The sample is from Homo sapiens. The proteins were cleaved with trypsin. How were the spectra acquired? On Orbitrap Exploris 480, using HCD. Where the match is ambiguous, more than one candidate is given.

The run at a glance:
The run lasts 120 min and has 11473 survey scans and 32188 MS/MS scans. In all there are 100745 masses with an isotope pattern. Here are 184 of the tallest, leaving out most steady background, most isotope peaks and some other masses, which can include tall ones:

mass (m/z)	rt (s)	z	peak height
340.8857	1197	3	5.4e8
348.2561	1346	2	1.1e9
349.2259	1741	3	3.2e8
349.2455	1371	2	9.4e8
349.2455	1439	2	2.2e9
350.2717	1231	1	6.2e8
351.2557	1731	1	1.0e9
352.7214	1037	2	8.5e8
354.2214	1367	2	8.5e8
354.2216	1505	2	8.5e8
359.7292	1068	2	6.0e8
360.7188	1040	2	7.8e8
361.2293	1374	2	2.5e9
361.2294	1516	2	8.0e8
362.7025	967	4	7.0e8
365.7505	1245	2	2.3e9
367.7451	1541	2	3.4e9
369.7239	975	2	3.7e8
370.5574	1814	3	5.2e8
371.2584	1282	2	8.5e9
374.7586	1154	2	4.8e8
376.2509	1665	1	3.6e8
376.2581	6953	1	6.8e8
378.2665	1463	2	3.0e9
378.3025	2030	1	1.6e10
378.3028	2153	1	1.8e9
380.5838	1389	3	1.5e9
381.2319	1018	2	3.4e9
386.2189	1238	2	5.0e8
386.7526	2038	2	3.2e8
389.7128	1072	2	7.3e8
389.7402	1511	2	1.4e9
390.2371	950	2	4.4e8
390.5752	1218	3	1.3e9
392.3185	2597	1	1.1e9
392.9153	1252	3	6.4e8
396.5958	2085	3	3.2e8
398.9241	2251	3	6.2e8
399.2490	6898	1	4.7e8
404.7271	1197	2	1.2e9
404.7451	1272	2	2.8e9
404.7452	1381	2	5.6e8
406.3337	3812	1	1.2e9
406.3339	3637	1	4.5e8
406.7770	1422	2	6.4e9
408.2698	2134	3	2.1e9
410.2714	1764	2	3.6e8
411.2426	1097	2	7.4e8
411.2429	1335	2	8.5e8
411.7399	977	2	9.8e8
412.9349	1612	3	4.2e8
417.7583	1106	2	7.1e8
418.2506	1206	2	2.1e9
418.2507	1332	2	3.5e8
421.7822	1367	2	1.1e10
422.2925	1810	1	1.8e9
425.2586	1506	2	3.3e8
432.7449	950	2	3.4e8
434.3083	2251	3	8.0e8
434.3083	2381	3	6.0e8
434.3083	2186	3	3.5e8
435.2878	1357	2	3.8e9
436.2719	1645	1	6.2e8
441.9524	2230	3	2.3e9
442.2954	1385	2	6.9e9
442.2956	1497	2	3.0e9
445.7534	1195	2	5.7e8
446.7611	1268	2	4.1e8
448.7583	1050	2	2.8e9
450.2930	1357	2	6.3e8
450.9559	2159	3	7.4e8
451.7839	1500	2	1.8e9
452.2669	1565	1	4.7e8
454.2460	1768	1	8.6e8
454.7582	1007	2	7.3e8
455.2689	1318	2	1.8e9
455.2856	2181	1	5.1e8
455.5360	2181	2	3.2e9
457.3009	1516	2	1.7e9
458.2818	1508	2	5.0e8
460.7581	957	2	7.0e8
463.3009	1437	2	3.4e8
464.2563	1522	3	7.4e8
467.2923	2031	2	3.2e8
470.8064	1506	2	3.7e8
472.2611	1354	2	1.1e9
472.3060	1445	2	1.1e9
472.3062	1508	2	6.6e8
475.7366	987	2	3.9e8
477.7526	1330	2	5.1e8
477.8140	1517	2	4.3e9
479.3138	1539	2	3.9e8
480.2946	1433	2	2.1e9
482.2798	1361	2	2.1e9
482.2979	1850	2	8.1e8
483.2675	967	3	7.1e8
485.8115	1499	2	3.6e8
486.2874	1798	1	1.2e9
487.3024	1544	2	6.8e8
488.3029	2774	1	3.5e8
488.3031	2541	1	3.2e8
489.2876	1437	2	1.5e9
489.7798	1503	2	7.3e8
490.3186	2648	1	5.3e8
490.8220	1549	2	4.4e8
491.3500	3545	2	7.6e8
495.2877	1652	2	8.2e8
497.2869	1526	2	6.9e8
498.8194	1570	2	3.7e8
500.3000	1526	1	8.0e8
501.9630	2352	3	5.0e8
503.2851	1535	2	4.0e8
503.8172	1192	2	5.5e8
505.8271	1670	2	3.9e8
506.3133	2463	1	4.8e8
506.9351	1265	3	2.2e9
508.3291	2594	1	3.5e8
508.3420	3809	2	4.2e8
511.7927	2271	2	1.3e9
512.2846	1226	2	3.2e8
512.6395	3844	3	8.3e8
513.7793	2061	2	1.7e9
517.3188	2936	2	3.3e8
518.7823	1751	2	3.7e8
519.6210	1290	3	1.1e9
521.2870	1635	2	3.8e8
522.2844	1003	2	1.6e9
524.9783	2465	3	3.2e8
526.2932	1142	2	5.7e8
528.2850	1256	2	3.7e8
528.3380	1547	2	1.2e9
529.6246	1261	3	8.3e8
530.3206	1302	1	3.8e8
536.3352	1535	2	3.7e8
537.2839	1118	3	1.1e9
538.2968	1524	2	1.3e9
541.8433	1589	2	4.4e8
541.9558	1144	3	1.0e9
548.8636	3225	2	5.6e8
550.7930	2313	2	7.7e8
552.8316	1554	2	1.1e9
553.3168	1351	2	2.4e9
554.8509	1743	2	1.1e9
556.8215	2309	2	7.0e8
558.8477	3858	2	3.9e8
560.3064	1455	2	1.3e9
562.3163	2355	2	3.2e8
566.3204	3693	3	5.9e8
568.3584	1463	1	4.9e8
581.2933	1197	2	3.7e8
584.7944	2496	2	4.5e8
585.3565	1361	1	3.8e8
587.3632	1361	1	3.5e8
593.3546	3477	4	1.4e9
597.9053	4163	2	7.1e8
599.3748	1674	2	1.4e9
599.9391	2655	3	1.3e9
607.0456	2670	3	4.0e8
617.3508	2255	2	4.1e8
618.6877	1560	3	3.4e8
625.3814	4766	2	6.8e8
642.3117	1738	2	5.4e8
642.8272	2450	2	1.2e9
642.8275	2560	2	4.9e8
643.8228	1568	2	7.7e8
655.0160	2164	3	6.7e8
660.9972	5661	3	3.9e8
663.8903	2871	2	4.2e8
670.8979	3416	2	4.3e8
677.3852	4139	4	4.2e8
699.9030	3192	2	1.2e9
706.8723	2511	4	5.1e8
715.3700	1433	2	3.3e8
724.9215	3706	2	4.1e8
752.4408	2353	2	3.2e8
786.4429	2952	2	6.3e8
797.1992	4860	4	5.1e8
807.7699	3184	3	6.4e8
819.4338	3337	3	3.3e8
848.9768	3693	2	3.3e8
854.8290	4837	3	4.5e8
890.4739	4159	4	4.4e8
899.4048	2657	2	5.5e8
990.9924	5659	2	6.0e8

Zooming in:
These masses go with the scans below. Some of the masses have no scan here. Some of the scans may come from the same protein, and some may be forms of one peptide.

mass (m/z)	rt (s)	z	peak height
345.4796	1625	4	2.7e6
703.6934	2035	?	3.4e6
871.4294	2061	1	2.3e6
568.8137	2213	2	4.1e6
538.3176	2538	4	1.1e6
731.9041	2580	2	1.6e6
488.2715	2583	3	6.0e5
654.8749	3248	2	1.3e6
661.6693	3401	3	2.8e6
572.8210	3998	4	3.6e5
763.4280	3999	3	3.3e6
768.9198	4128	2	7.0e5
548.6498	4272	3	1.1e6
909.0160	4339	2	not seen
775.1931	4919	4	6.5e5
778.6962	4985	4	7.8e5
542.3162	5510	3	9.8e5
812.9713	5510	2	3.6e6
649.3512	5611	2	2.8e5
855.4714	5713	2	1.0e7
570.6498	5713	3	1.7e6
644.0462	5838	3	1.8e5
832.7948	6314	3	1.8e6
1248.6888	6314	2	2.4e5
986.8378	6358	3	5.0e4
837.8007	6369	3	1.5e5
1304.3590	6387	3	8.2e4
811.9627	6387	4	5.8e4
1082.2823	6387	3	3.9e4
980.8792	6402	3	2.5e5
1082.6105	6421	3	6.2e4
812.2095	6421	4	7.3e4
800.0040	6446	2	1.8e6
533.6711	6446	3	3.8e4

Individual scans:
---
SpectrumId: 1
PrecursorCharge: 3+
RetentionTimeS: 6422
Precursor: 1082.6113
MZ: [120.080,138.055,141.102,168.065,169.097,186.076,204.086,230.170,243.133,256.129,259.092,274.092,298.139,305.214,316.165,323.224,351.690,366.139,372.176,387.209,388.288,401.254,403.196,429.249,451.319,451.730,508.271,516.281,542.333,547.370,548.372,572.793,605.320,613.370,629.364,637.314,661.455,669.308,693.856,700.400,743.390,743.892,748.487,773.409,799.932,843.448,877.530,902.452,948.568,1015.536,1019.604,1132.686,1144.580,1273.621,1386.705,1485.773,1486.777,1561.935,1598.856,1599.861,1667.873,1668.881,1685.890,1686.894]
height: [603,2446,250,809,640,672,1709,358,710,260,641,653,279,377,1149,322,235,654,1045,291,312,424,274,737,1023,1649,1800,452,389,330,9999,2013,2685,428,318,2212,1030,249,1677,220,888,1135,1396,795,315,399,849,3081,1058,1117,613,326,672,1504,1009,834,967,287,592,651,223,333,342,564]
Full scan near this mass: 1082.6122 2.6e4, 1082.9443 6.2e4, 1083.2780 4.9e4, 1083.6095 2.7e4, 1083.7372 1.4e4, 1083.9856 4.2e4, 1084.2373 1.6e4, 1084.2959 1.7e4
Fragment ions:
- y2, 548.372
- b6, 902.452
- b3, 605.320
- b9, 1273.621
- y4, 748.487
- internal PAF, 316.165
- b7, 1015.536
- y6, 948.568
- internal ELE, 372.176
- y3, 661.455
- y1, 451.319
- b10, 1386.705
- b11 iso1, 1486.777
- y5, 877.530
- b11, 1485.773
- b5, 773.409
- internal PAFI, 429.249
- internal EL, 243.133
- b8, 1144.580
- b12 iso1, 1599.861
- internal EQ(+0.98), 259.092
- internal PA, 169.097
- y7, 1019.604
- Imm-F, 120.080
- b12, 1598.856
- b13 iso1, 1686.894
- internal PAFILA, 613.370
- internal PAFIL, 542.333
- intact tag, 305.214
- b13, 1685.890
- b13-H2O iso1, 1668.881
- y8, 1132.686
- internal PAE, 298.139
- internal SPAF, 403.196
- internal SPA, 256.129
- internal PA-CO, 141.102
- internal PAELEQ(+0.98), 669.308
- b13-H2O, 1667.873
Leading candidate: (+304.21)-NADPAELEQ(+0.98)IVLSPAFILAAESLPK(+304.21) (confidence 0.99)

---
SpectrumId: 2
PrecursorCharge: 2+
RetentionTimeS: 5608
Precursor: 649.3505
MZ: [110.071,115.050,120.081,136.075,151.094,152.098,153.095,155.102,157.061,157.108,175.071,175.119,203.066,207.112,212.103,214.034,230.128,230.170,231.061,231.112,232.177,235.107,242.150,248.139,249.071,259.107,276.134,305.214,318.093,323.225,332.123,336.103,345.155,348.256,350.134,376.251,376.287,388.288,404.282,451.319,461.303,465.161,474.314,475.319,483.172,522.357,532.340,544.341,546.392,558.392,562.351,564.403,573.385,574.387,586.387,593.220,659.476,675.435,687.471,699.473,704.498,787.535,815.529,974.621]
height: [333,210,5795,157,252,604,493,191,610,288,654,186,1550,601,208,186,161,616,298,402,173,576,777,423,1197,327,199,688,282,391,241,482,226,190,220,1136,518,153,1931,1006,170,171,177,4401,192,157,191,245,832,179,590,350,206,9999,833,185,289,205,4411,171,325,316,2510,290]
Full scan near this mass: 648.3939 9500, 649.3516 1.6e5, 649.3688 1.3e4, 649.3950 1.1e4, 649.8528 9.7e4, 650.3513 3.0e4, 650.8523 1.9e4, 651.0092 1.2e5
Fragment ions:
- b3, 574.387
- Imm-F, 120.081
- b4, 687.471
- b2, 475.319
- b5, 815.529
- b1, 404.282
- internal SD, 203.066
- y2, 249.071
- a3, 546.392
- internal IQ, 242.150
- intact tag, 305.214
- internal SD-CO, 175.071
- internal FS-CO, 207.112
- internal FS, 235.107
- a1, 376.287
- y3, 336.103
- internal QF-CO, 248.139
- a5, 787.535
- y2-H2O, 231.061
- a4, 659.476
- y3-H2O, 318.093
- internal FSD-H2O, 332.123
- internal FSD, 350.134
- internal QF, 276.134
- y4, 483.172
- y5-H2O, 593.220
- y4-H2O, 465.161
Leading candidate: (+304.21)-VAVIQFSDD (confidence 0.99)

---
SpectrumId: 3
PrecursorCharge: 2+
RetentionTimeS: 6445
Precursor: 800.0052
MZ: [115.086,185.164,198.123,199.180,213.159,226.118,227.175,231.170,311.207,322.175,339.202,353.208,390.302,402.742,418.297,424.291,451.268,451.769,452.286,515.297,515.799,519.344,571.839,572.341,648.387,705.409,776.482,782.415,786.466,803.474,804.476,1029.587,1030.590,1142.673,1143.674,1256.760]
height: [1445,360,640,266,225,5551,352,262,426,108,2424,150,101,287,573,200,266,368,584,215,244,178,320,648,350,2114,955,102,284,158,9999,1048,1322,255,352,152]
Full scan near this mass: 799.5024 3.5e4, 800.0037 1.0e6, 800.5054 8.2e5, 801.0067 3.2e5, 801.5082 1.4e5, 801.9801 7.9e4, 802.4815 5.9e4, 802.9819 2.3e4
Fragment ions:
- b5, 804.476
- internal PQ, 226.118
- internal PQL, 339.202
- b4, 705.409
- b7 iso1, 1030.590
- b7, 1029.587
- a5, 776.482
- internal PQ-CO, 198.123
- internal PQLL, 452.286
- b1, 418.297
- internal LL, 227.175
- b8 iso1, 1143.674
- b3, 648.387
- b5-H2O, 786.466
- internal LL-CO, 199.180
- y2, 231.170
- b8, 1142.673
- y2-H2O, 213.159
- b2, 519.344
- a1, 390.302
Leading candidate: (+304.21)-ITEGVPQLLIVL (confidence 0.99)

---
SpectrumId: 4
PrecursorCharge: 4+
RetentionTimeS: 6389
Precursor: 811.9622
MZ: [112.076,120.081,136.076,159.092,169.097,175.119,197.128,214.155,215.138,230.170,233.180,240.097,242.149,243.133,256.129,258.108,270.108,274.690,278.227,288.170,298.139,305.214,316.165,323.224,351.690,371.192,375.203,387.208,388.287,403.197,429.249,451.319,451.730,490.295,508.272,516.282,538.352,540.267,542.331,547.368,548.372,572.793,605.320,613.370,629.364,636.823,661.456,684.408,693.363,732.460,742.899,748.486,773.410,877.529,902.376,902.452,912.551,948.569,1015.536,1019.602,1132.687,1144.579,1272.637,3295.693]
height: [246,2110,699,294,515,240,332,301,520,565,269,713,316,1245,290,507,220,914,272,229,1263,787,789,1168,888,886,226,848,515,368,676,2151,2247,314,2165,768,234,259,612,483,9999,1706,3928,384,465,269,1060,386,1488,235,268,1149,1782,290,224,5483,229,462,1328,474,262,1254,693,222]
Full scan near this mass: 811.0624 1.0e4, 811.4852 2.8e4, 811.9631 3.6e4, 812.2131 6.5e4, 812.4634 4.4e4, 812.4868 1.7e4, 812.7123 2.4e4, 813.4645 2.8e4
Relative to scan 1, this peptide measures about 0.99 Da lighter. The peaks in common include scan 1's y1, y2, y3, y4, y5, y6, y7 and y8. Shifted by that mass: that scan's b9 to 1272.637.
Fragment ions:
- y2, 548.372
- b6, 902.452
- b3, 605.320
- y1, 451.319
- Imm-F, 120.081
- b5, 773.410
- b7, 1015.536
- internal PAE, 298.139
- b8, 1144.579
- internal EL, 243.133
- y4, 748.486
- y3, 661.456
- y2 2+, 274.690
- internal LEQ, 371.192
- internal PAF, 316.165
- intact tag, 305.214
- internal EQ-H2O, 240.097
- b9, 1272.637
- internal PAFI, 429.249
- internal PAFIL, 542.331
- internal EL-CO, 215.138
- internal PA, 169.097
- internal EQ, 258.108
- y7, 1019.602
- y6, 948.569
- internal PAFILA, 613.370
- internal SPAF, 403.197
- internal QI, 242.149
- b2, 490.295
- internal QI-CO, 214.155
- y5, 877.529
- internal SPA, 256.129
- y8, 1132.687
- internal PAELE, 540.267
Leading candidate: (+304.21)-NADPAELEQIVLSPAFILAAESLPK(+304.21) (confidence 0.99)

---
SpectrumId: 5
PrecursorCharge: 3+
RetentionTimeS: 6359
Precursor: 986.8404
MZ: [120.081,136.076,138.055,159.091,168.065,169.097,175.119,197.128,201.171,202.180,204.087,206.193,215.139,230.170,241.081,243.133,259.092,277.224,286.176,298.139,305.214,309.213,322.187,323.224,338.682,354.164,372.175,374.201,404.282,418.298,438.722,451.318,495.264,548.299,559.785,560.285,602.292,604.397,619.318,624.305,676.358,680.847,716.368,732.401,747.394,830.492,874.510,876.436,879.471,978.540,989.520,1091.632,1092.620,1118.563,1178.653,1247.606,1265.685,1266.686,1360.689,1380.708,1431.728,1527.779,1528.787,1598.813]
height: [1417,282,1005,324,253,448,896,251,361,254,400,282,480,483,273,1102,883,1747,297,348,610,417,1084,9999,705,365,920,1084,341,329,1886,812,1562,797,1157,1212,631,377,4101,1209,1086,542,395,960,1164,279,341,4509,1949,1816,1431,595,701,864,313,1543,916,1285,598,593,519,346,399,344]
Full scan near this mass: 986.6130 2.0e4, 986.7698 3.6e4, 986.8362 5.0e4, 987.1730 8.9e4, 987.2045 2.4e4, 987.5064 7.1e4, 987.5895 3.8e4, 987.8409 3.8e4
Fragment ions:
- b6, 876.436
- y5, 619.318
- y7, 879.471
- y8, 978.540
- b9, 1247.606
- b7, 989.520
- Imm-F, 120.081
- y11 iso1, 1266.686
- b5, 747.394
- internal EL, 243.133
- b4, 676.358
- y2, 322.187
- y6, 732.401
- internal ELE, 372.175
- y11, 1265.685
- y1, 175.119
- internal EE, 259.092
- b8, 1118.563
- b3, 548.299
- y5-NH3, 602.292
- intact tag, 305.214
- b10, 1360.689
- y9, 1091.632
- y12, 1380.708
- b11, 1431.728
- internal EL-CO, 215.139
- internal PA, 169.097
- y13 iso1, 1528.787
- internal ELE-H2O, 354.164
- internal PAE, 298.139
- y13, 1527.779
- y14, 1598.813
- y10, 1178.653
- internal EE-H2O, 241.081
Leading candidate: (+304.21)-GADQAELEEIAFDSSLVFIPAEFR (confidence 0.99)

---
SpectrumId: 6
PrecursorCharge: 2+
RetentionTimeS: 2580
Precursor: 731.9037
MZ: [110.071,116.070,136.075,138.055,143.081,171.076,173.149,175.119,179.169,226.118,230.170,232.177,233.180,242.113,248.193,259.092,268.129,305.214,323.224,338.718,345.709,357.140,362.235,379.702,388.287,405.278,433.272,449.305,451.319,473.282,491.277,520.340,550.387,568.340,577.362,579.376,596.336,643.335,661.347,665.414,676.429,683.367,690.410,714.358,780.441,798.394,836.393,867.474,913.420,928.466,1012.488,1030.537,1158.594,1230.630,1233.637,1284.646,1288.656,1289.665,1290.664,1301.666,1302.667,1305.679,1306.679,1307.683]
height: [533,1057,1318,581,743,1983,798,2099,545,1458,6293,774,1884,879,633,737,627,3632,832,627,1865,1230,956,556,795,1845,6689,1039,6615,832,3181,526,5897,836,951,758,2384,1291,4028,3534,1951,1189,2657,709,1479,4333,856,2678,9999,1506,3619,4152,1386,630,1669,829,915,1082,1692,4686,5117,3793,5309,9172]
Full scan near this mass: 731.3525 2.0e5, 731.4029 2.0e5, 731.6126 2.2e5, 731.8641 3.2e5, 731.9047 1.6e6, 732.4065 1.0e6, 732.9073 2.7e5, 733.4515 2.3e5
Fragment ions:
- b5, 913.420
- b1, 433.272
- y1, 451.319
- y2, 550.387
- b4, 798.394
- y6, 1030.537
- intact tag, 305.214
- b6, 1012.488
- y3, 665.414
- y5, 867.474
- b2, 596.336
- a1, 405.278
- y4, 780.441
- Imm-Y, 136.075
- b3, 683.367
- a2, 568.340
Leading candidate: (+304.21)-QYSDDVK(+304.21) (confidence 0.99)

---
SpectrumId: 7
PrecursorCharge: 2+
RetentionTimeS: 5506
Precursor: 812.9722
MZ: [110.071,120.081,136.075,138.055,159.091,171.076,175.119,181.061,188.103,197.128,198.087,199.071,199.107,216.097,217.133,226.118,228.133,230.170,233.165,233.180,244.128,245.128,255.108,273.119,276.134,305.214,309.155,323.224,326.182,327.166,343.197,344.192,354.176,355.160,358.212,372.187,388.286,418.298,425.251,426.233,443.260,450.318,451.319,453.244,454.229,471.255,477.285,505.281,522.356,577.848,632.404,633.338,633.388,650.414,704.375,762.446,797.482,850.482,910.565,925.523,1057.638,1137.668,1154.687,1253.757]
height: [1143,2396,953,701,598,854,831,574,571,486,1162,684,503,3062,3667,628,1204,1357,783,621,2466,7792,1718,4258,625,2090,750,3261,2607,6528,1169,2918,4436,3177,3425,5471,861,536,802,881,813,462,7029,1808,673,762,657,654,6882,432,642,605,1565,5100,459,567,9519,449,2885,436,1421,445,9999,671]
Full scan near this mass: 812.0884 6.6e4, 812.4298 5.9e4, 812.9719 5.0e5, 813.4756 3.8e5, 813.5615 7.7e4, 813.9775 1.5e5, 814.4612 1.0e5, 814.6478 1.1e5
Fragment ions:
- y7, 1154.687
- y4, 797.482
- internal PF, 245.128
- y1, 451.319
- y2, 522.356
- b4, 372.187
- y3, 650.414
- b4-H2O, 354.176
- b3, 273.119
- internal PF-CO, 217.133
- internal PFI, 358.212
- b4-NH3, 355.160
- b2, 216.097
- a4, 344.192
- y5, 910.565
- internal SGV, 244.128
- Imm-F, 120.081
- intact tag, 305.214
- b5-H2O, 453.244
- b3-H2O, 255.108
- y3-NH3, 633.388
- y6, 1057.638
- internal SGVV, 343.197
- b2-H2O, 198.087
- a5, 443.260
- b5, 471.255
- b2-NH3, 199.071
- b5-NH3, 454.229
- y8, 1253.757
- internal PFIF, 505.281
- y3-H2O, 632.404
- internal SGV-H2O, 226.118
- internal FQ, 276.134
- internal PFIFQ, 633.338
- a2, 188.103
- internal VP, 197.128
- internal PFIFQA, 704.375
- y7-NH3, 1137.668
- y7 2+, 577.848
Leading candidate: QSGVVPFIFQAK(+304.21) (confidence 0.99)

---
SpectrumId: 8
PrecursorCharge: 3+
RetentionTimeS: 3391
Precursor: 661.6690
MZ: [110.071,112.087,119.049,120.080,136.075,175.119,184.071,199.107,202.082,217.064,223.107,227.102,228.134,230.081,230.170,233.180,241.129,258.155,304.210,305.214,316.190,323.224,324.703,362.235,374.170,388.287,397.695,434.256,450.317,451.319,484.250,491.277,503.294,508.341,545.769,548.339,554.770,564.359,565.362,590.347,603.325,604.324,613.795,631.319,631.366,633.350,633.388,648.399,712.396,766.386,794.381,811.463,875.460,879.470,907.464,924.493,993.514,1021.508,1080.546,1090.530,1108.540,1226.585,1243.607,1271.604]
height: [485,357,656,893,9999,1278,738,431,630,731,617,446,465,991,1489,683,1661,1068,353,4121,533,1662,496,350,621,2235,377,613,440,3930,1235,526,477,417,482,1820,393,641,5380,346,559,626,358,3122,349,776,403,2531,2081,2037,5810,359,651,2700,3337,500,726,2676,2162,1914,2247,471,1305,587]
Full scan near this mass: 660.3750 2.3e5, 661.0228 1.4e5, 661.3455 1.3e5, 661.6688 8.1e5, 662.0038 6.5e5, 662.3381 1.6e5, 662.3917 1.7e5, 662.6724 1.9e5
Fragment ions:
- Imm-Y, 136.075
- b6, 794.381
- y2, 565.362
- intact tag, 305.214
- y1, 451.319
- b7, 907.464
- b5, 631.319
- a7, 879.470
- b8, 1021.508
- y3-CH4SO, 648.399
- b9, 1108.540
- a9, 1080.546
- y3, 712.396
- a6, 766.386
- b9-H2O, 1090.530
- y2-NH3, 548.339
- b2-NH3, 241.129
- a10, 1243.607
- b4, 484.250
- b2, 258.155
- Imm-F, 120.080
- internal NS-H2O, 184.071
- a8, 993.514
- y4, 875.460
- internal NS, 202.082
- internal PEF, 374.170
- b10, 1271.604
- a5, 603.325
- b9-H2O 2+, 545.769
- internal LN, 228.134
- internal PE, 227.102
- internal PE-CO, 199.107
- b9 2+, 554.770
- b6 2+, 397.695
- y4-CH4SO, 811.463
- Imm-R-NH3, 112.087
Leading candidate: TRPEFYLNSYM(+15.99)NK(+304.21) (confidence 0.99)

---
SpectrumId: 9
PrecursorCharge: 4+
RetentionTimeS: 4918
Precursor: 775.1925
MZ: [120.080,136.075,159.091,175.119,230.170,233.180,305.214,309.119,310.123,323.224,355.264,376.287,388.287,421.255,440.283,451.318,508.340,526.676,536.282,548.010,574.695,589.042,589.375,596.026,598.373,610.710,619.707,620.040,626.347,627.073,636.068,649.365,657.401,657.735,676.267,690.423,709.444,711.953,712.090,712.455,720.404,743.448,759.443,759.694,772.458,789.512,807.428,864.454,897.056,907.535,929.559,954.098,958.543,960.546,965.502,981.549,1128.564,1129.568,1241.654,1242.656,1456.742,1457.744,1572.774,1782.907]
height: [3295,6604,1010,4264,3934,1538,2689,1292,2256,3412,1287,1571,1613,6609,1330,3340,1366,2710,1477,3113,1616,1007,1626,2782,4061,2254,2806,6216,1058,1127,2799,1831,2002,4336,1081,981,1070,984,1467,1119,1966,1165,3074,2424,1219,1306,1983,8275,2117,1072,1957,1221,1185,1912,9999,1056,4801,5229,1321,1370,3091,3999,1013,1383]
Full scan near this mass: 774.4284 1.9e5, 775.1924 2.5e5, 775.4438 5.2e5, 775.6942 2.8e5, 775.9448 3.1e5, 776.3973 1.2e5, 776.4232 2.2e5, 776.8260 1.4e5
Fragment ions:
- y9, 965.502
- y8, 864.454
- y3, 421.255
- Imm-Y, 136.075
- b9 3+ iso1, 620.040
- y10 iso1, 1129.568
- y10, 1128.564
- b10 3+ iso1, 657.735
- y1, 175.119
- y14 iso1, 1457.744
- Imm-F, 120.080
- b6 3+, 548.010
- y14, 1456.742
- b9 3+, 619.707
- b8 3+, 596.026
- intact tag, 305.214
- b10 3+, 657.401
- y7, 807.428
- y6, 720.404
- y5, 649.365
- y4, 536.282
- y11 iso1, 1242.656
- y11, 1241.654
Leading candidate: (+304.21)-K(+304.21)M(+15.99)K(+304.21)PLDGSALYTGSALDFVR (confidence 0.99)

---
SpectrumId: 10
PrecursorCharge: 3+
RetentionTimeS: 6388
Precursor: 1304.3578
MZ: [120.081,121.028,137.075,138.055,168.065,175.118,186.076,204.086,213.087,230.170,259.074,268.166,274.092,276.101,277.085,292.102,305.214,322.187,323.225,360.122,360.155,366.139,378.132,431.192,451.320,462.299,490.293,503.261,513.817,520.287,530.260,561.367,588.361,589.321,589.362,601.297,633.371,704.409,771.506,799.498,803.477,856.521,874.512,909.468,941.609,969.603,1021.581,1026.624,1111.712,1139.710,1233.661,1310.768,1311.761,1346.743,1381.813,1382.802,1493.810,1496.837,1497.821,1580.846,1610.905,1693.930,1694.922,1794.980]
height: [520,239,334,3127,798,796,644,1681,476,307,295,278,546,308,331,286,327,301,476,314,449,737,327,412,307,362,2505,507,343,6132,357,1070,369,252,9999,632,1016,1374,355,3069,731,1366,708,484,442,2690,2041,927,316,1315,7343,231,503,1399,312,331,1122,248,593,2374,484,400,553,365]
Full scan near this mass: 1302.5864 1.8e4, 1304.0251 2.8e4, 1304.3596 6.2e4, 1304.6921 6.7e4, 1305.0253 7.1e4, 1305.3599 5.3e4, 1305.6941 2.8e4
Fragment ions:
- b4, 589.362
- y11, 1233.661
- y4, 520.287
- b6, 799.498
- b8, 969.603
- b3, 490.293
- y14, 1580.846
- y9, 1021.581
- y12, 1346.743
- y6, 704.409
- b7, 856.521
- b10, 1139.710
- y13, 1493.810
- a4, 561.367
- y5, 633.371
- b9, 1026.624
- y1, 175.118
- y7, 803.477
- y8, 874.512
- internal PDFAVA, 601.297
- b14, 1497.821
- b16-NH3, 1694.922
- Imm-F, 120.081
- y4-NH3, 503.261
- b12, 1311.761
- b15, 1610.905
- internal PD, 213.087
- internal PDF, 360.155
- a8, 941.609
- internal PDFA, 431.192
- y15, 1693.930
- y16, 1794.980
- a3, 462.299
- internal PDFAV, 530.260
- a6, 771.506
- b13, 1382.802
- internal EM(+15.99), 277.085
- intact tag, 305.214
- internal TEM(+15.99), 378.132
- a10, 1111.712
- internal TEM(+15.99)-H2O, 360.122
- internal M(+15.99)Q, 276.101
- y2, 322.187
- internal EM(+15.99)-H2O, 259.074
- internal AVP, 268.166
Leading candidate: (+304.21)-GGAVPIGIGIGN(+0.98)ADITEM(+15.99)QTISFIPDFAVAIPTFR isolated at M+1 (confidence 0.90)

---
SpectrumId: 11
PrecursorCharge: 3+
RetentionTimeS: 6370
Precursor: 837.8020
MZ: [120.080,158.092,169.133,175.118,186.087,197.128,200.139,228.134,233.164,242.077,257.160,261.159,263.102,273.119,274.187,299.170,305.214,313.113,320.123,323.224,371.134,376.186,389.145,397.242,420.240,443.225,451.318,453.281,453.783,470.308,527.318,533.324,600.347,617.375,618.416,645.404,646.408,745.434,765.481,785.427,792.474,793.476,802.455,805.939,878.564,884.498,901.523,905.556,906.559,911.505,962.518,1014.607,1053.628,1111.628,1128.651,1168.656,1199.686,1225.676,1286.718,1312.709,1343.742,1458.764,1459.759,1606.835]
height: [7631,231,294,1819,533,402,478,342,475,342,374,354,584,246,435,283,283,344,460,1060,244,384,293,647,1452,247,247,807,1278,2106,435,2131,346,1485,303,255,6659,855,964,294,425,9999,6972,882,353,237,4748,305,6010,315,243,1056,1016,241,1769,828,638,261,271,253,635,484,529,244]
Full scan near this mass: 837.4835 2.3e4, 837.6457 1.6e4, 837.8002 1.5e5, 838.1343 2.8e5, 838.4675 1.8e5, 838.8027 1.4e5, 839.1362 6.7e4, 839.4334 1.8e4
Fragment ions:
- b4, 793.476
- Imm-F, 120.080
- y7, 802.455
- b3, 646.408
- b5, 906.559
- y8, 901.523
- b2, 533.324
- y4, 470.308
- y1, 175.118
- y10, 1128.651
- y5, 617.375
- b1, 420.240
- y9, 1014.607
- b6, 1053.628
- a4, 765.481
- y6, 745.434
- b7, 1168.656
- y4-NH3, 453.281
- y11, 1199.686
- y13, 1343.742
- internal FD, 263.102
- internal AN, 186.087
- y14 iso1, 1459.759
- y14, 1458.764
- internal NL-CO, 200.139
- internal LF-CO, 233.164
- internal FDG, 320.123
- y2, 274.187
- internal PV, 197.128
- internal LFD, 376.186
- y2-NH3, 257.160
- internal LF, 261.159
- a5, 878.564
- y11 2+, 600.347
- internal NL, 228.134
- a3, 618.416
- y7-NH3, 785.427
- internal PV-CO, 169.133
- internal ANL, 299.170
- intact tag, 305.214
- y12, 1286.718
- b8, 1225.676
- b9, 1312.709
- internal SAN, 273.119
- y10-NH3, 1111.628
- y8-NH3, 884.498
- y1-NH3, 158.092
Leading candidate: (+304.21)-DILFLFDGSANLVGQFPVVR (confidence 0.99)

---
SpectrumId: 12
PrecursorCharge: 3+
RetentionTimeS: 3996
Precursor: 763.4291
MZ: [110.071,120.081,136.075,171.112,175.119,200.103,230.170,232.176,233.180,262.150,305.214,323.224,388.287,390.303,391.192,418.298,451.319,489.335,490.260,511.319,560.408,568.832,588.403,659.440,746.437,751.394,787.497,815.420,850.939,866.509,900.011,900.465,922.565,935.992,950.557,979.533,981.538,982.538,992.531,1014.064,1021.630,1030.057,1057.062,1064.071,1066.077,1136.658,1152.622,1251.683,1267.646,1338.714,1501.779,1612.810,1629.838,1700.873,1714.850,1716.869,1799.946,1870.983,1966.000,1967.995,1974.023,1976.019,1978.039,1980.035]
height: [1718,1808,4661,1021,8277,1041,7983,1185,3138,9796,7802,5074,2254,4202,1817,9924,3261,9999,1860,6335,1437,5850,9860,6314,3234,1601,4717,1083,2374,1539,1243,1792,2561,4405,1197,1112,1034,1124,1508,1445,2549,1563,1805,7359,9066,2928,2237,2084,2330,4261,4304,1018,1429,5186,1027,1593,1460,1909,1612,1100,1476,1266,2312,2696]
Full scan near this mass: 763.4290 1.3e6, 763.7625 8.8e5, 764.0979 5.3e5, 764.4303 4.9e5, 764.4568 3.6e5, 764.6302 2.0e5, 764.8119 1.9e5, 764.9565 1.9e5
Fragment ions:
- b2, 489.335
- b1, 418.298
- b3, 588.403
- y2, 262.150
- y1, 175.119
- intact tag, 305.214
- y6 2+, 511.319
- b4, 659.440
- y7 2+, 568.832
- y12, 1700.873
- b5, 787.497
- Imm-Y, 136.075
- y14 2+, 935.992
- y10, 1501.779
- y9, 1338.714
- a1, 390.303
- y7, 1136.658
- y5, 922.565
- y6, 1021.630
- y12 2+, 850.939
- b9, 1267.646
- b8, 1152.622
- y8, 1251.683
- y14, 1870.983
- y4, 490.260
- y3, 391.192
- y10 2+, 751.394
- y13, 1799.946
- b13 2+, 1014.064
- a3, 560.408
- y11, 1629.838
- b11 2+, 900.011
- b6, 950.557
- y11 2+, 815.420
- internal AQ, 200.103
- internal AV, 171.112
- y11-NH3, 1612.810
Leading candidate: (+304.21)-IAVAQYSDDVK(+304.21)VESR (confidence 0.99)

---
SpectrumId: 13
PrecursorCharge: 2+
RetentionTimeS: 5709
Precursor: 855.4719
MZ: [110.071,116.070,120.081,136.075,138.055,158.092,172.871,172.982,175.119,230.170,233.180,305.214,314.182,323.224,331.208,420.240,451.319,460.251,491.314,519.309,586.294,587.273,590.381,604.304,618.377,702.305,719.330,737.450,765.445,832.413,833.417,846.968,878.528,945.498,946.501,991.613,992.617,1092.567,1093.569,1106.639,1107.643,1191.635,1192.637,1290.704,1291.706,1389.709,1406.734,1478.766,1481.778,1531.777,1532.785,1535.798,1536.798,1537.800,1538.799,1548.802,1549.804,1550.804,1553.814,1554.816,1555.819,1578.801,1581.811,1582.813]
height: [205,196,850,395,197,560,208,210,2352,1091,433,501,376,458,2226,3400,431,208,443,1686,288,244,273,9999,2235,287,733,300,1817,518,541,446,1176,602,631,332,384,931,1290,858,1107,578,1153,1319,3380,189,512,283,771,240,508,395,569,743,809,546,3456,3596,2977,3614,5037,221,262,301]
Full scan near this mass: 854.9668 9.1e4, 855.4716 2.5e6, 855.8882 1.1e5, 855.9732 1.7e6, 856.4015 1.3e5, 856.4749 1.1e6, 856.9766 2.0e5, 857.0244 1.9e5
Fragment ions:
- y6, 604.304
- b1, 420.240
- y1, 175.119
- b3, 618.377
- y3, 331.208
- b4, 765.445
- b2, 519.309
- y12, 1290.704
- b5, 878.528
- b7 iso1, 1107.643
- y10, 1092.567
- b7, 1106.639
- Imm-F, 120.081
- y7, 719.330
- y9 iso1, 946.501
- y9, 945.498
- y11, 1191.635
- y1-NH3, 158.092
- y8 iso1, 833.417
- y8, 832.413
- intact tag, 305.214
- a2, 491.314
- b6 iso1, 992.617
- y3-NH3, 314.182
- b6, 991.613
- a4, 737.450
- y6-H2O, 586.294
- y7-NH3, 702.305
- a3, 590.381
- y6-NH3, 587.273
- y4, 460.251
Leading candidate: (+304.21)-DVVFLLDGSEGVR (confidence 0.99)

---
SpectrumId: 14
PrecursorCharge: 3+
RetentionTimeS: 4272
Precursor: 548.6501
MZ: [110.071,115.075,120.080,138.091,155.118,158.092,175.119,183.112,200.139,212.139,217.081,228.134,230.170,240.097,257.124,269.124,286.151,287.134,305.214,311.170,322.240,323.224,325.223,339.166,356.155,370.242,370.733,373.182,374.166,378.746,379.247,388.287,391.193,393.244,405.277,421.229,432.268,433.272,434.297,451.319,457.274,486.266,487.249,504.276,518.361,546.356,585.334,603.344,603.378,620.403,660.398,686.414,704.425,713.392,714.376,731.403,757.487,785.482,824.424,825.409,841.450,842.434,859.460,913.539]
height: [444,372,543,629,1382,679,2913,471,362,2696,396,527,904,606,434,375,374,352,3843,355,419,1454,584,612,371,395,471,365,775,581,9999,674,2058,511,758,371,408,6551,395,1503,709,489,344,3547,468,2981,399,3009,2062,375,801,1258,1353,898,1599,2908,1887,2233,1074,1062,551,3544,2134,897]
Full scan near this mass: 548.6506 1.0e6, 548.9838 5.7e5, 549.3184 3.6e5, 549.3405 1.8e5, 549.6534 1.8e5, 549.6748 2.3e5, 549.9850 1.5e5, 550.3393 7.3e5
Fragment ions:
- b1, 433.272
- intact tag, 305.214
- y4, 504.276
- y7-NH3, 842.434
- y5, 603.344
- b2, 546.356
- y1, 175.119
- y6, 731.403
- b5, 785.482
- y7, 859.460
- b3, 603.378
- y3, 391.193
- a5, 757.487
- y6-NH3, 714.376
- internal T(-18.01)V-CO, 155.118
- b4, 686.414
- y6-H2O, 713.392
- b6, 913.539
- y3-NH3, 374.166
- a1, 405.277
- y1-NH3, 158.092
- y7-H2O, 841.450
- internal VQ, 228.134
- y4-H2O, 486.266
- internal T(-18.01)V, 183.112
- a2, 518.361
- internal QQ, 257.124
- y5-H2O, 585.334
- internal SE, 217.081
- y2-H2O, 286.151
- y7-H2O 2+, 421.229
- y3-H2O, 373.182
- internal VQ-CO, 200.139
- internal T(-18.01)VQ, 311.170
- y2-NH3, 287.134
- y4-NH3, 487.249
Leading candidate: (+304.21)-QLGT(-18.01)VQQVISER (confidence 0.55); something unlisted (confidence 0.45)

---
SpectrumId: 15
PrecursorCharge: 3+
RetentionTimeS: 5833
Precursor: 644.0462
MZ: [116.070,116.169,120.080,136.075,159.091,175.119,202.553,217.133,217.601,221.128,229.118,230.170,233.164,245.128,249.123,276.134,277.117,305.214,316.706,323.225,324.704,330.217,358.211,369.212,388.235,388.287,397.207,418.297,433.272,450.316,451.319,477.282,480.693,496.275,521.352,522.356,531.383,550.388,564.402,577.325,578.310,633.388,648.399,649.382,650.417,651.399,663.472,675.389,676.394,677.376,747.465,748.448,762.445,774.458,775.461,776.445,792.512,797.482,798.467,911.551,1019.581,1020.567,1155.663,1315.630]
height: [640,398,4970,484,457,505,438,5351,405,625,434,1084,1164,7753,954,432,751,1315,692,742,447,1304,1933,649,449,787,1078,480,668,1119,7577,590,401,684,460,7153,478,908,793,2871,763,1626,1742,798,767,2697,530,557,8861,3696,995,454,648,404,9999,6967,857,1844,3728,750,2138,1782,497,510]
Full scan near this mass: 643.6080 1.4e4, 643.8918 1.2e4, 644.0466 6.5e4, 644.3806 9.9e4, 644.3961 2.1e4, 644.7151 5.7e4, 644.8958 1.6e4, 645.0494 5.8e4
Fragment ions:
- b5, 775.461
- b4, 676.394
- internal PF, 245.128
- y1, 451.319
- y2, 522.356
- internal PF-CO, 217.133
- Imm-F, 120.080
- y4, 798.467
- b3, 577.325
- y3, 651.399
- b7, 1019.581
- internal PFI, 358.211
- a4, 648.399
- y3-H2O, 633.388
- intact tag, 305.214
- a5, 747.465
- internal FQ(+0.98)-CO, 249.123
- internal FQ(+0.98), 277.117
- y5, 911.551
- b1, 433.272
- y7, 1155.663
Leading candidate: (+304.21)-QSGVVPFIFQ(+0.98)AK(+304.21) (confidence 0.98)

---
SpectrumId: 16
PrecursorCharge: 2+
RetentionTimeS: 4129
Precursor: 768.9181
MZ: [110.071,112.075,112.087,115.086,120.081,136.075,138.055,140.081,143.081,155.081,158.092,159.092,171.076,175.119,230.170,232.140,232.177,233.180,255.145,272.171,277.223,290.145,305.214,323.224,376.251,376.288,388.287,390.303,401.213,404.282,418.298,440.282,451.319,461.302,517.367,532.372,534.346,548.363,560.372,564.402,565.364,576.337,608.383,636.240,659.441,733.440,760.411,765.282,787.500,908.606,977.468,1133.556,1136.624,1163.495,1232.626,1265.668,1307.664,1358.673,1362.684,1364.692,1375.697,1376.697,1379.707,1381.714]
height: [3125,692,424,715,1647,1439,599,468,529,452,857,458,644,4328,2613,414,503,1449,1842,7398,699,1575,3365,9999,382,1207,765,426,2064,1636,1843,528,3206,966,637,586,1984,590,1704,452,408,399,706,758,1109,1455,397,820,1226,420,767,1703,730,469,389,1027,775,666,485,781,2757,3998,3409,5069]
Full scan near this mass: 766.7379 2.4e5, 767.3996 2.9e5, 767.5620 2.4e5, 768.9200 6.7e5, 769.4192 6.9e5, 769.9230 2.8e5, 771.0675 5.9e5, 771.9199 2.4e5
Fragment ions:
- y2, 272.171
- y1, 175.119
- intact tag, 305.214
- y3, 401.213
- y2-NH3, 255.145
- b3, 560.372
- y10, 1133.556
- Imm-F, 120.081
- b1, 404.282
- b5, 787.500
- a1, 376.288
- b4, 659.441
- b9, 1265.668
- b2, 461.302
- y1-NH3, 158.092
- y8, 977.468
- b8, 1136.624
- a3, 532.372
- Imm-R-NH3, 112.087
- precursor-NH3 2+, 760.411
Leading candidate: (+304.21)-VGVVQFSDEPR (confidence 0.99)

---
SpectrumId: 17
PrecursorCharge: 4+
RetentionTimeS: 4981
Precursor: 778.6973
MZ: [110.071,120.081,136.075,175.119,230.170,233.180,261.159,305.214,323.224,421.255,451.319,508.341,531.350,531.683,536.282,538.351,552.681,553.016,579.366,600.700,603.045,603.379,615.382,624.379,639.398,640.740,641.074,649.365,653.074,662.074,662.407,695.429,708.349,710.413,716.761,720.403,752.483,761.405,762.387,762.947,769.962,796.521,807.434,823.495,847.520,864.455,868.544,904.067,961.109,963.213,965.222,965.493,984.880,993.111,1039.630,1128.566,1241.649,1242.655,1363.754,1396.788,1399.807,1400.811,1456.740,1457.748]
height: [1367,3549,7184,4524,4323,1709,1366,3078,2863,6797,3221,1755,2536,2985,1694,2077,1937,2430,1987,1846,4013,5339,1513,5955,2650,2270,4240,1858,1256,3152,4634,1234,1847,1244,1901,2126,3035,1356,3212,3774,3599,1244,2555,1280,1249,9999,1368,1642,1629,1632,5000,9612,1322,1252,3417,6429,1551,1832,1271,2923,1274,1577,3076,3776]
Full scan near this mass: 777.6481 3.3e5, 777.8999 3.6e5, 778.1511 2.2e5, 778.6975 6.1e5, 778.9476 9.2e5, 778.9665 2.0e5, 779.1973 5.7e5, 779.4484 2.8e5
Fragment ions: -
Leading candidate: no reliable match

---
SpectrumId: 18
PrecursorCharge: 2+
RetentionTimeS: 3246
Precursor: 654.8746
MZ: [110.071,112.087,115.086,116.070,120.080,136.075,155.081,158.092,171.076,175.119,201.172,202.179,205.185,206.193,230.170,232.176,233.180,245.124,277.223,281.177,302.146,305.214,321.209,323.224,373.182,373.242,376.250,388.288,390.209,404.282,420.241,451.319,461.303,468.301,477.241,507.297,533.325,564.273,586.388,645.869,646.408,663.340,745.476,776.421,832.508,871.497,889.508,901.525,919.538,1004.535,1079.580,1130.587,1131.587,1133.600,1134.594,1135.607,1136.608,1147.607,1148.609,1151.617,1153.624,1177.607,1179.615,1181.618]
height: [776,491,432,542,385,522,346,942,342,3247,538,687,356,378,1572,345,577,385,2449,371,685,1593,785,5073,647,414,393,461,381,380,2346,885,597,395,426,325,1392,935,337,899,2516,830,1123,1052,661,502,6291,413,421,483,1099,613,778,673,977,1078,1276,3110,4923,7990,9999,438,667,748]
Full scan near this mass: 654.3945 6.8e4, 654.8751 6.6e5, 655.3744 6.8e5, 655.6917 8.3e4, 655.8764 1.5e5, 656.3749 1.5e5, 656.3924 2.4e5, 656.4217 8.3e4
Fragment ions:
- y9, 889.508
- y1, 175.119
- b3, 646.408
- b1, 420.241
- intact tag, 305.214
- b2, 533.325
- b4, 745.476
- y8, 776.421
- y1-NH3, 158.092
- y6, 564.273
- precursor-H2O 2+, 645.869
- y7, 663.340
- y3-NH3, 302.146
- b5, 832.508
- y4-NH3, 373.182
- y9-H2O, 871.497
- Imm-R-NH3, 112.087
- y5, 477.241
- b6, 919.538
- b6-H2O, 901.525
- y2-NH3, 245.124
- y4, 390.209
Leading candidate: (+304.21)-N(+0.98)ILVSSAGSR (confidence 0.99)

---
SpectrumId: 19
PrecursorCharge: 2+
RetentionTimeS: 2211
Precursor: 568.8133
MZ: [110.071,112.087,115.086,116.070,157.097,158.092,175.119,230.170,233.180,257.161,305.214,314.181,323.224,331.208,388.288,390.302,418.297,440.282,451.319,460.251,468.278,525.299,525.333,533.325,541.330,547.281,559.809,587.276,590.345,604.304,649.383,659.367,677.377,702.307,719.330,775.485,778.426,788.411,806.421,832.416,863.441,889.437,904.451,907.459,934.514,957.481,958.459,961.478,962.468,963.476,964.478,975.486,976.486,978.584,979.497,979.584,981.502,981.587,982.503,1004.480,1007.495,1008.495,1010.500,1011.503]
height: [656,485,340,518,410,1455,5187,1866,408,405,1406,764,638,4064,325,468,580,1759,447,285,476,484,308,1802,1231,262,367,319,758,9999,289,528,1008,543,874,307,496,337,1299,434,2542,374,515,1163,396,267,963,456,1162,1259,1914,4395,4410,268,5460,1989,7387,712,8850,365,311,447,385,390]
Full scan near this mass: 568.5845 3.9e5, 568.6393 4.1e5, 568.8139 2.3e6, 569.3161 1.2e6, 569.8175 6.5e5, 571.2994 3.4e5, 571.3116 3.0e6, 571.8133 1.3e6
Relative to scan 13, the neutral mass is about 573.32 Da lighter. Shared peaks include that scan's y1, y3, y4, y6 and y7. Moved by the same mass: that scan's b6 to 418.297 (b1 here), b7 to 533.325 (b2 here).
Fragment ions:
- y6, 604.304
- y1, 175.119
- y3, 331.208
- b6, 863.441
- b2, 533.325
- y1-NH3, 158.092
- intact tag, 305.214
- b5, 806.421
- b4, 677.377
- y7, 719.330
- y3-NH3, 314.181
- b3, 590.345
- b1, 418.297
- y7-NH3, 702.307
- b4-H2O, 659.367
- a5, 778.426
- Imm-R-NH3, 112.087
- a1, 390.302
- y2-NH3, 257.161
- precursor-H2O 2+, 559.809
- b5-H2O, 788.411
- y6-NH3, 587.276
- a4, 649.383
- y4, 460.251
- y5, 547.281
Leading candidate: (+304.21)-LDGSEGVR (confidence 0.99)

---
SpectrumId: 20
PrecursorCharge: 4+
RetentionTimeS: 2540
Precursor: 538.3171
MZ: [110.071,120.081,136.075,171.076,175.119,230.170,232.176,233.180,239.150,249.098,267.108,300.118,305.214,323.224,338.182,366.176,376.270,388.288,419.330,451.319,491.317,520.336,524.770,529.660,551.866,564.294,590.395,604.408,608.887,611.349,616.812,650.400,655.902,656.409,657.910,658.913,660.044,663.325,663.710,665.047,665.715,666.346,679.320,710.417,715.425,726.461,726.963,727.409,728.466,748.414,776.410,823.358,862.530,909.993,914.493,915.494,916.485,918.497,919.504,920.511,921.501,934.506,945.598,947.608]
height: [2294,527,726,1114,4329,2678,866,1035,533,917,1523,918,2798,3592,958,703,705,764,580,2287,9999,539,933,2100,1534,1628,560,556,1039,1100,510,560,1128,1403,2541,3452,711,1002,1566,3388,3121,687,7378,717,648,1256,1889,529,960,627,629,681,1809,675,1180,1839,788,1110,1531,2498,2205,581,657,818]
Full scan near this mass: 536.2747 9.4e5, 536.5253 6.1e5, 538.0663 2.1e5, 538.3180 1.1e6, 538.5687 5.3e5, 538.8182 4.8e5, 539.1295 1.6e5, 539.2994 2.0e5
Fragment ions: -
Leading candidate: unidentified

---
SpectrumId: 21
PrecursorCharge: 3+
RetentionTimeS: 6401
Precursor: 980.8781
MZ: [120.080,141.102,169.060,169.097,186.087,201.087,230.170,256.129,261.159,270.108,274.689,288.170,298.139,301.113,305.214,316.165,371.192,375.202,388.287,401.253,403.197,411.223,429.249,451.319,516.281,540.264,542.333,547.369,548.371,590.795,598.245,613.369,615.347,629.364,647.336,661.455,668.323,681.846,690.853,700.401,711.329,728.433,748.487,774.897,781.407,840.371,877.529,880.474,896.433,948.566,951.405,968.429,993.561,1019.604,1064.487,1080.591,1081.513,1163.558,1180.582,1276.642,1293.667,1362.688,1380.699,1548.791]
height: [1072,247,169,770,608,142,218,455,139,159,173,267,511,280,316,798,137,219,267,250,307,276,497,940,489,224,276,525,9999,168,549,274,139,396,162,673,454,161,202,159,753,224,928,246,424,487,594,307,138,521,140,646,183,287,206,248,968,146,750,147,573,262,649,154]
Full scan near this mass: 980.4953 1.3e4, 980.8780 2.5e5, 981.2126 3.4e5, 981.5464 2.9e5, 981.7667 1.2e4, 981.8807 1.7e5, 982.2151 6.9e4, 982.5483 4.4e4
Compared with scan 4, this peptide measures about 304.21 Da lighter. Shared peaks include that scan's y1, y2, y2 2+, y3, y4, y5, y6 and y7. Moved by the same mass: scan 4's b2 to 186.087, b3 to 301.113, b6 to 598.245, b7 to 711.329, b8 to 840.371.
Fragment ions:
- y2, 548.371
- Imm-F, 120.080
- b10, 1081.513
- y1, 451.319
- y4, 748.487
- internal PAF, 316.165
- internal PA, 169.097
- b7, 711.329
- b11, 1180.582
- y3, 661.455
- b13, 1380.699
- b9, 968.429
- b2, 186.087
- y5, 877.529
- b12, 1293.667
- b6, 598.245
- y6, 948.566
- internal PAE, 298.139
- internal PAFI, 429.249
- b8, 840.371
- internal SPA, 256.129
- internal PAELEQ, 668.323
- intact tag, 305.214
- internal SPAF, 403.197
- y7, 1019.604
- b3, 301.113
- internal PAEL, 411.223
- internal PAFIL, 542.333
- internal PAFILA, 613.369
- b13-H2O, 1362.688
- internal PA-CO, 141.102
- internal PAELE, 540.264
- b10-NH3, 1064.487
- y2 2+, 274.689
- b2-NH3, 169.060
- b15, 1548.791
- b12-NH3, 1276.642
- b11-NH3, 1163.558
- internal AE, 201.087
- b9-NH3, 951.405
- internal FI, 261.159
- internal LEQ, 371.192
Leading candidate: NADPAELEQIVLSPAFILAAESLPK(+304.21) (confidence 0.99)

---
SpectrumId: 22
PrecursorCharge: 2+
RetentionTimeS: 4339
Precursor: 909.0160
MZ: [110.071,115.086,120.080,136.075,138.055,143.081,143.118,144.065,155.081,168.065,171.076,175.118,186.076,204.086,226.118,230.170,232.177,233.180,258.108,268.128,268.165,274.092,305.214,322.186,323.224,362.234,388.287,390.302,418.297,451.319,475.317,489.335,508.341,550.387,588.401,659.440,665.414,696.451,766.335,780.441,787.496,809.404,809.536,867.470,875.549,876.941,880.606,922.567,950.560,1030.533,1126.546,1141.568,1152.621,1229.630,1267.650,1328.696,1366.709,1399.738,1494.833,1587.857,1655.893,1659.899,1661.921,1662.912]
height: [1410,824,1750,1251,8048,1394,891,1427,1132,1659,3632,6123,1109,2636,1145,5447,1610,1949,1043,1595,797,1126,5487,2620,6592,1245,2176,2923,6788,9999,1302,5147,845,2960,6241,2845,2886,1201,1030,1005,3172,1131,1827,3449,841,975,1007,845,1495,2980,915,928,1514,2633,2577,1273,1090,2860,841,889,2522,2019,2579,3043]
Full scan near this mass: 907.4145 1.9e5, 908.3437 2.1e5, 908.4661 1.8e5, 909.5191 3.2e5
Relative to scan 6, the neutral mass is about 354.22 Da heavier. Shared peaks include scan 6's y1, y2, y3, y4, y5 and y6. Moved by the same mass: scan 6's b1 to 787.496 (b5 here), b2 to 950.560 (b6 here), b4 to 1152.621 (b8 here), b5 to 1267.650 (b9 here), b6 to 1366.709 (b10 here).
Fragment ions:
- y1, 451.319
- b1, 418.297
- b3, 588.401
- intact tag, 305.214
- b2, 489.335
- y5, 867.470
- b5, 787.496
- y6, 1030.533
- y2, 550.387
- a1, 390.302
- y3, 665.414
- y10, 1399.738
- b4, 659.440
- y8, 1229.630
- b9, 1267.650
- b8, 1152.621
- b6, 950.560
- y9, 1328.696
- Imm-Y, 136.075
- b10, 1366.709
- y4, 780.441
- y7-NH3, 1141.568
- a6, 922.567
Leading candidate: (+304.21)-IAVAQYSDDVK(+304.21) (confidence 0.99)

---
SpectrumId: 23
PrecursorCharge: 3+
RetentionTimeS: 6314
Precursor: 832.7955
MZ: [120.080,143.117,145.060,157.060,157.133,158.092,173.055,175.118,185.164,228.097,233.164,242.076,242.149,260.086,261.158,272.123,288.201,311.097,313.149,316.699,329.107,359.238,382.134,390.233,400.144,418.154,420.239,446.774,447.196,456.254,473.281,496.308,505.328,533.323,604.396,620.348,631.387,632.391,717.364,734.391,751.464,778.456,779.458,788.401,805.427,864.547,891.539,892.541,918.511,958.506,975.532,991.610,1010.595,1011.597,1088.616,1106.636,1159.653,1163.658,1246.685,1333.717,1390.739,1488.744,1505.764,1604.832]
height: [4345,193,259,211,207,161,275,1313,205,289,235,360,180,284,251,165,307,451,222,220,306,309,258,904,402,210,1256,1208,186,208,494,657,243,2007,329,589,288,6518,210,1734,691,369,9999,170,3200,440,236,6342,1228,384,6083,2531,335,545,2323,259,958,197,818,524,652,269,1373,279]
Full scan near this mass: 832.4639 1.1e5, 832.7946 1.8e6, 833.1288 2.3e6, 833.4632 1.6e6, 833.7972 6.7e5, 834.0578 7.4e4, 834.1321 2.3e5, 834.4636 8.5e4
Fragment ions:
- b4, 779.458
- b3, 632.391
- b5, 892.541
- y9, 975.532
- Imm-F, 120.080
- y7, 805.427
- b6, 991.610
- y10, 1088.616
- b2, 533.323
- y6, 734.391
- y15, 1505.764
- y1, 175.118
- b1, 420.239
- y8, 918.511
- y11, 1159.653
- y12, 1246.685
- a4, 751.464
- y14, 1390.739
- y5, 620.348
- y13, 1333.717
- y4, 473.281
- a5, 864.547
- y9-NH3, 958.506
- internal DGS-H2O, 242.076
- a3, 604.396
- y3, 359.238
- y2, 288.201
- internal DGS, 260.086
- y16, 1604.832
- internal DG, 173.055
- y15-NH3, 1488.744
- b7, 1106.636
- internal GS, 145.060
- internal FL, 261.158
- a2, 505.328
- internal FL-CO, 233.164
- y6-NH3, 717.364
- y4-NH3, 456.254
- b8, 1163.658
- internal ANFN, 447.196
- internal ALG, 242.149
- y7-NH3, 788.401
- internal VDG, 272.123
- y1-NH3, 158.092
Leading candidate: (+304.21)-DIVFLVDGSSALGLANFNAIR (confidence 0.99)

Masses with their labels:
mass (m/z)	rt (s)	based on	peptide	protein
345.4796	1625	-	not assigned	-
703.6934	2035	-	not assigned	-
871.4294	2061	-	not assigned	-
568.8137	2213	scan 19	(+304.21)-LDGSEGVR	COL6A3
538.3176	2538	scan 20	not assigned	-
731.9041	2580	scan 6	(+304.21)-QYSDDVK(+304.21)	COL6A3
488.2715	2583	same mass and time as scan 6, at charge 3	(+304.21)-QYSDDVK(+304.21)	COL6A3
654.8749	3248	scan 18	(+304.21)-N(+0.98)ILVSSAGSR	COL6A3
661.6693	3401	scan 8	TRPEFYLNSYM(+15.99)NK(+304.21)	COL6A3
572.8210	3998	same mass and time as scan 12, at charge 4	(+304.21)-IAVAQYSDDVK(+304.21)VESR	COL6A3
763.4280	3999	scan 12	(+304.21)-IAVAQYSDDVK(+304.21)VESR	COL6A3
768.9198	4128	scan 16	(+304.21)-VGVVQFSDEPR	COL6A3
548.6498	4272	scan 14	(+304.21)-QLGT(-18.01)VQQVISER (uncertain)	COL6A3, if the peptide is right
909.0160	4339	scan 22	(+304.21)-IAVAQYSDDVK(+304.21)	COL6A3
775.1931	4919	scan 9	(+304.21)-K(+304.21)M(+15.99)K(+304.21)PLDGSALYTGSALDFVR	COL6A3
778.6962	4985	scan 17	not assigned	-
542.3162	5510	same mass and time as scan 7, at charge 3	QSGVVPFIFQAK(+304.21)	COL6A3
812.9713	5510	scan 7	QSGVVPFIFQAK(+304.21)	COL6A3
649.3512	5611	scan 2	(+304.21)-VAVIQFSDD	COL6A3
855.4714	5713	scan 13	(+304.21)-DVVFLLDGSEGVR	COL6A3
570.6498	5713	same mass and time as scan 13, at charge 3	(+304.21)-DVVFLLDGSEGVR	COL6A3
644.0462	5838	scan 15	(+304.21)-QSGVVPFIFQ(+0.98)AK(+304.21)	COL6A3
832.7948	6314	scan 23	(+304.21)-DIVFLVDGSSALGLANFNAIR	COL6A3
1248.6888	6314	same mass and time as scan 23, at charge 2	(+304.21)-DIVFLVDGSSALGLANFNAIR	COL6A3
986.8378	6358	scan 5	(+304.21)-GADQAELEEIAFDSSLVFIPAEFR	COL6A3
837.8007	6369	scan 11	(+304.21)-DILFLFDGSANLVGQFPVVR	COL6A3
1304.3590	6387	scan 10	(+304.21)-GGAVPIGIGIGN(+0.98)ADITEM(+15.99)QTISFIPDFAVAIPTFR isolated at M+1	COL6A3
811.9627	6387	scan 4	(+304.21)-NADPAELEQIVLSPAFILAAESLPK(+304.21)	COL6A3
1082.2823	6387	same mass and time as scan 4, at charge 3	(+304.21)-NADPAELEQIVLSPAFILAAESLPK(+304.21)	COL6A3
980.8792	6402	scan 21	NADPAELEQIVLSPAFILAAESLPK(+304.21)	COL6A3
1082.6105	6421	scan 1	(+304.21)-NADPAELEQ(+0.98)IVLSPAFILAAESLPK(+304.21)	COL6A3
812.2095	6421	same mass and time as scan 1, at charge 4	(+304.21)-NADPAELEQ(+0.98)IVLSPAFILAAESLPK(+304.21)	COL6A3
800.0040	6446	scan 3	(+304.21)-ITEGVPQLLIVL	COL6A3
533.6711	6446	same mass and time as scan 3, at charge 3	(+304.21)-ITEGVPQLLIVL	COL6A3

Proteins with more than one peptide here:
- Scans 1, 2, 3, 4, 5, 6, 7, 8, 9, 10, 11, 12, 13, 15, 16, 18, 19, 21, 22 and 23: 17 peptides of Collagen alpha-3(VI) chain (COL6A3, P12111). These scans cover residues 281-291, 445-465, 514-533, 586-609, 837-856, 875-889, 965-1001, 1029-1041, 1076-1088, 1118-1139, 1158-1192 and 1271-1279 of its 3177 residues. Scan 14 may belong here too.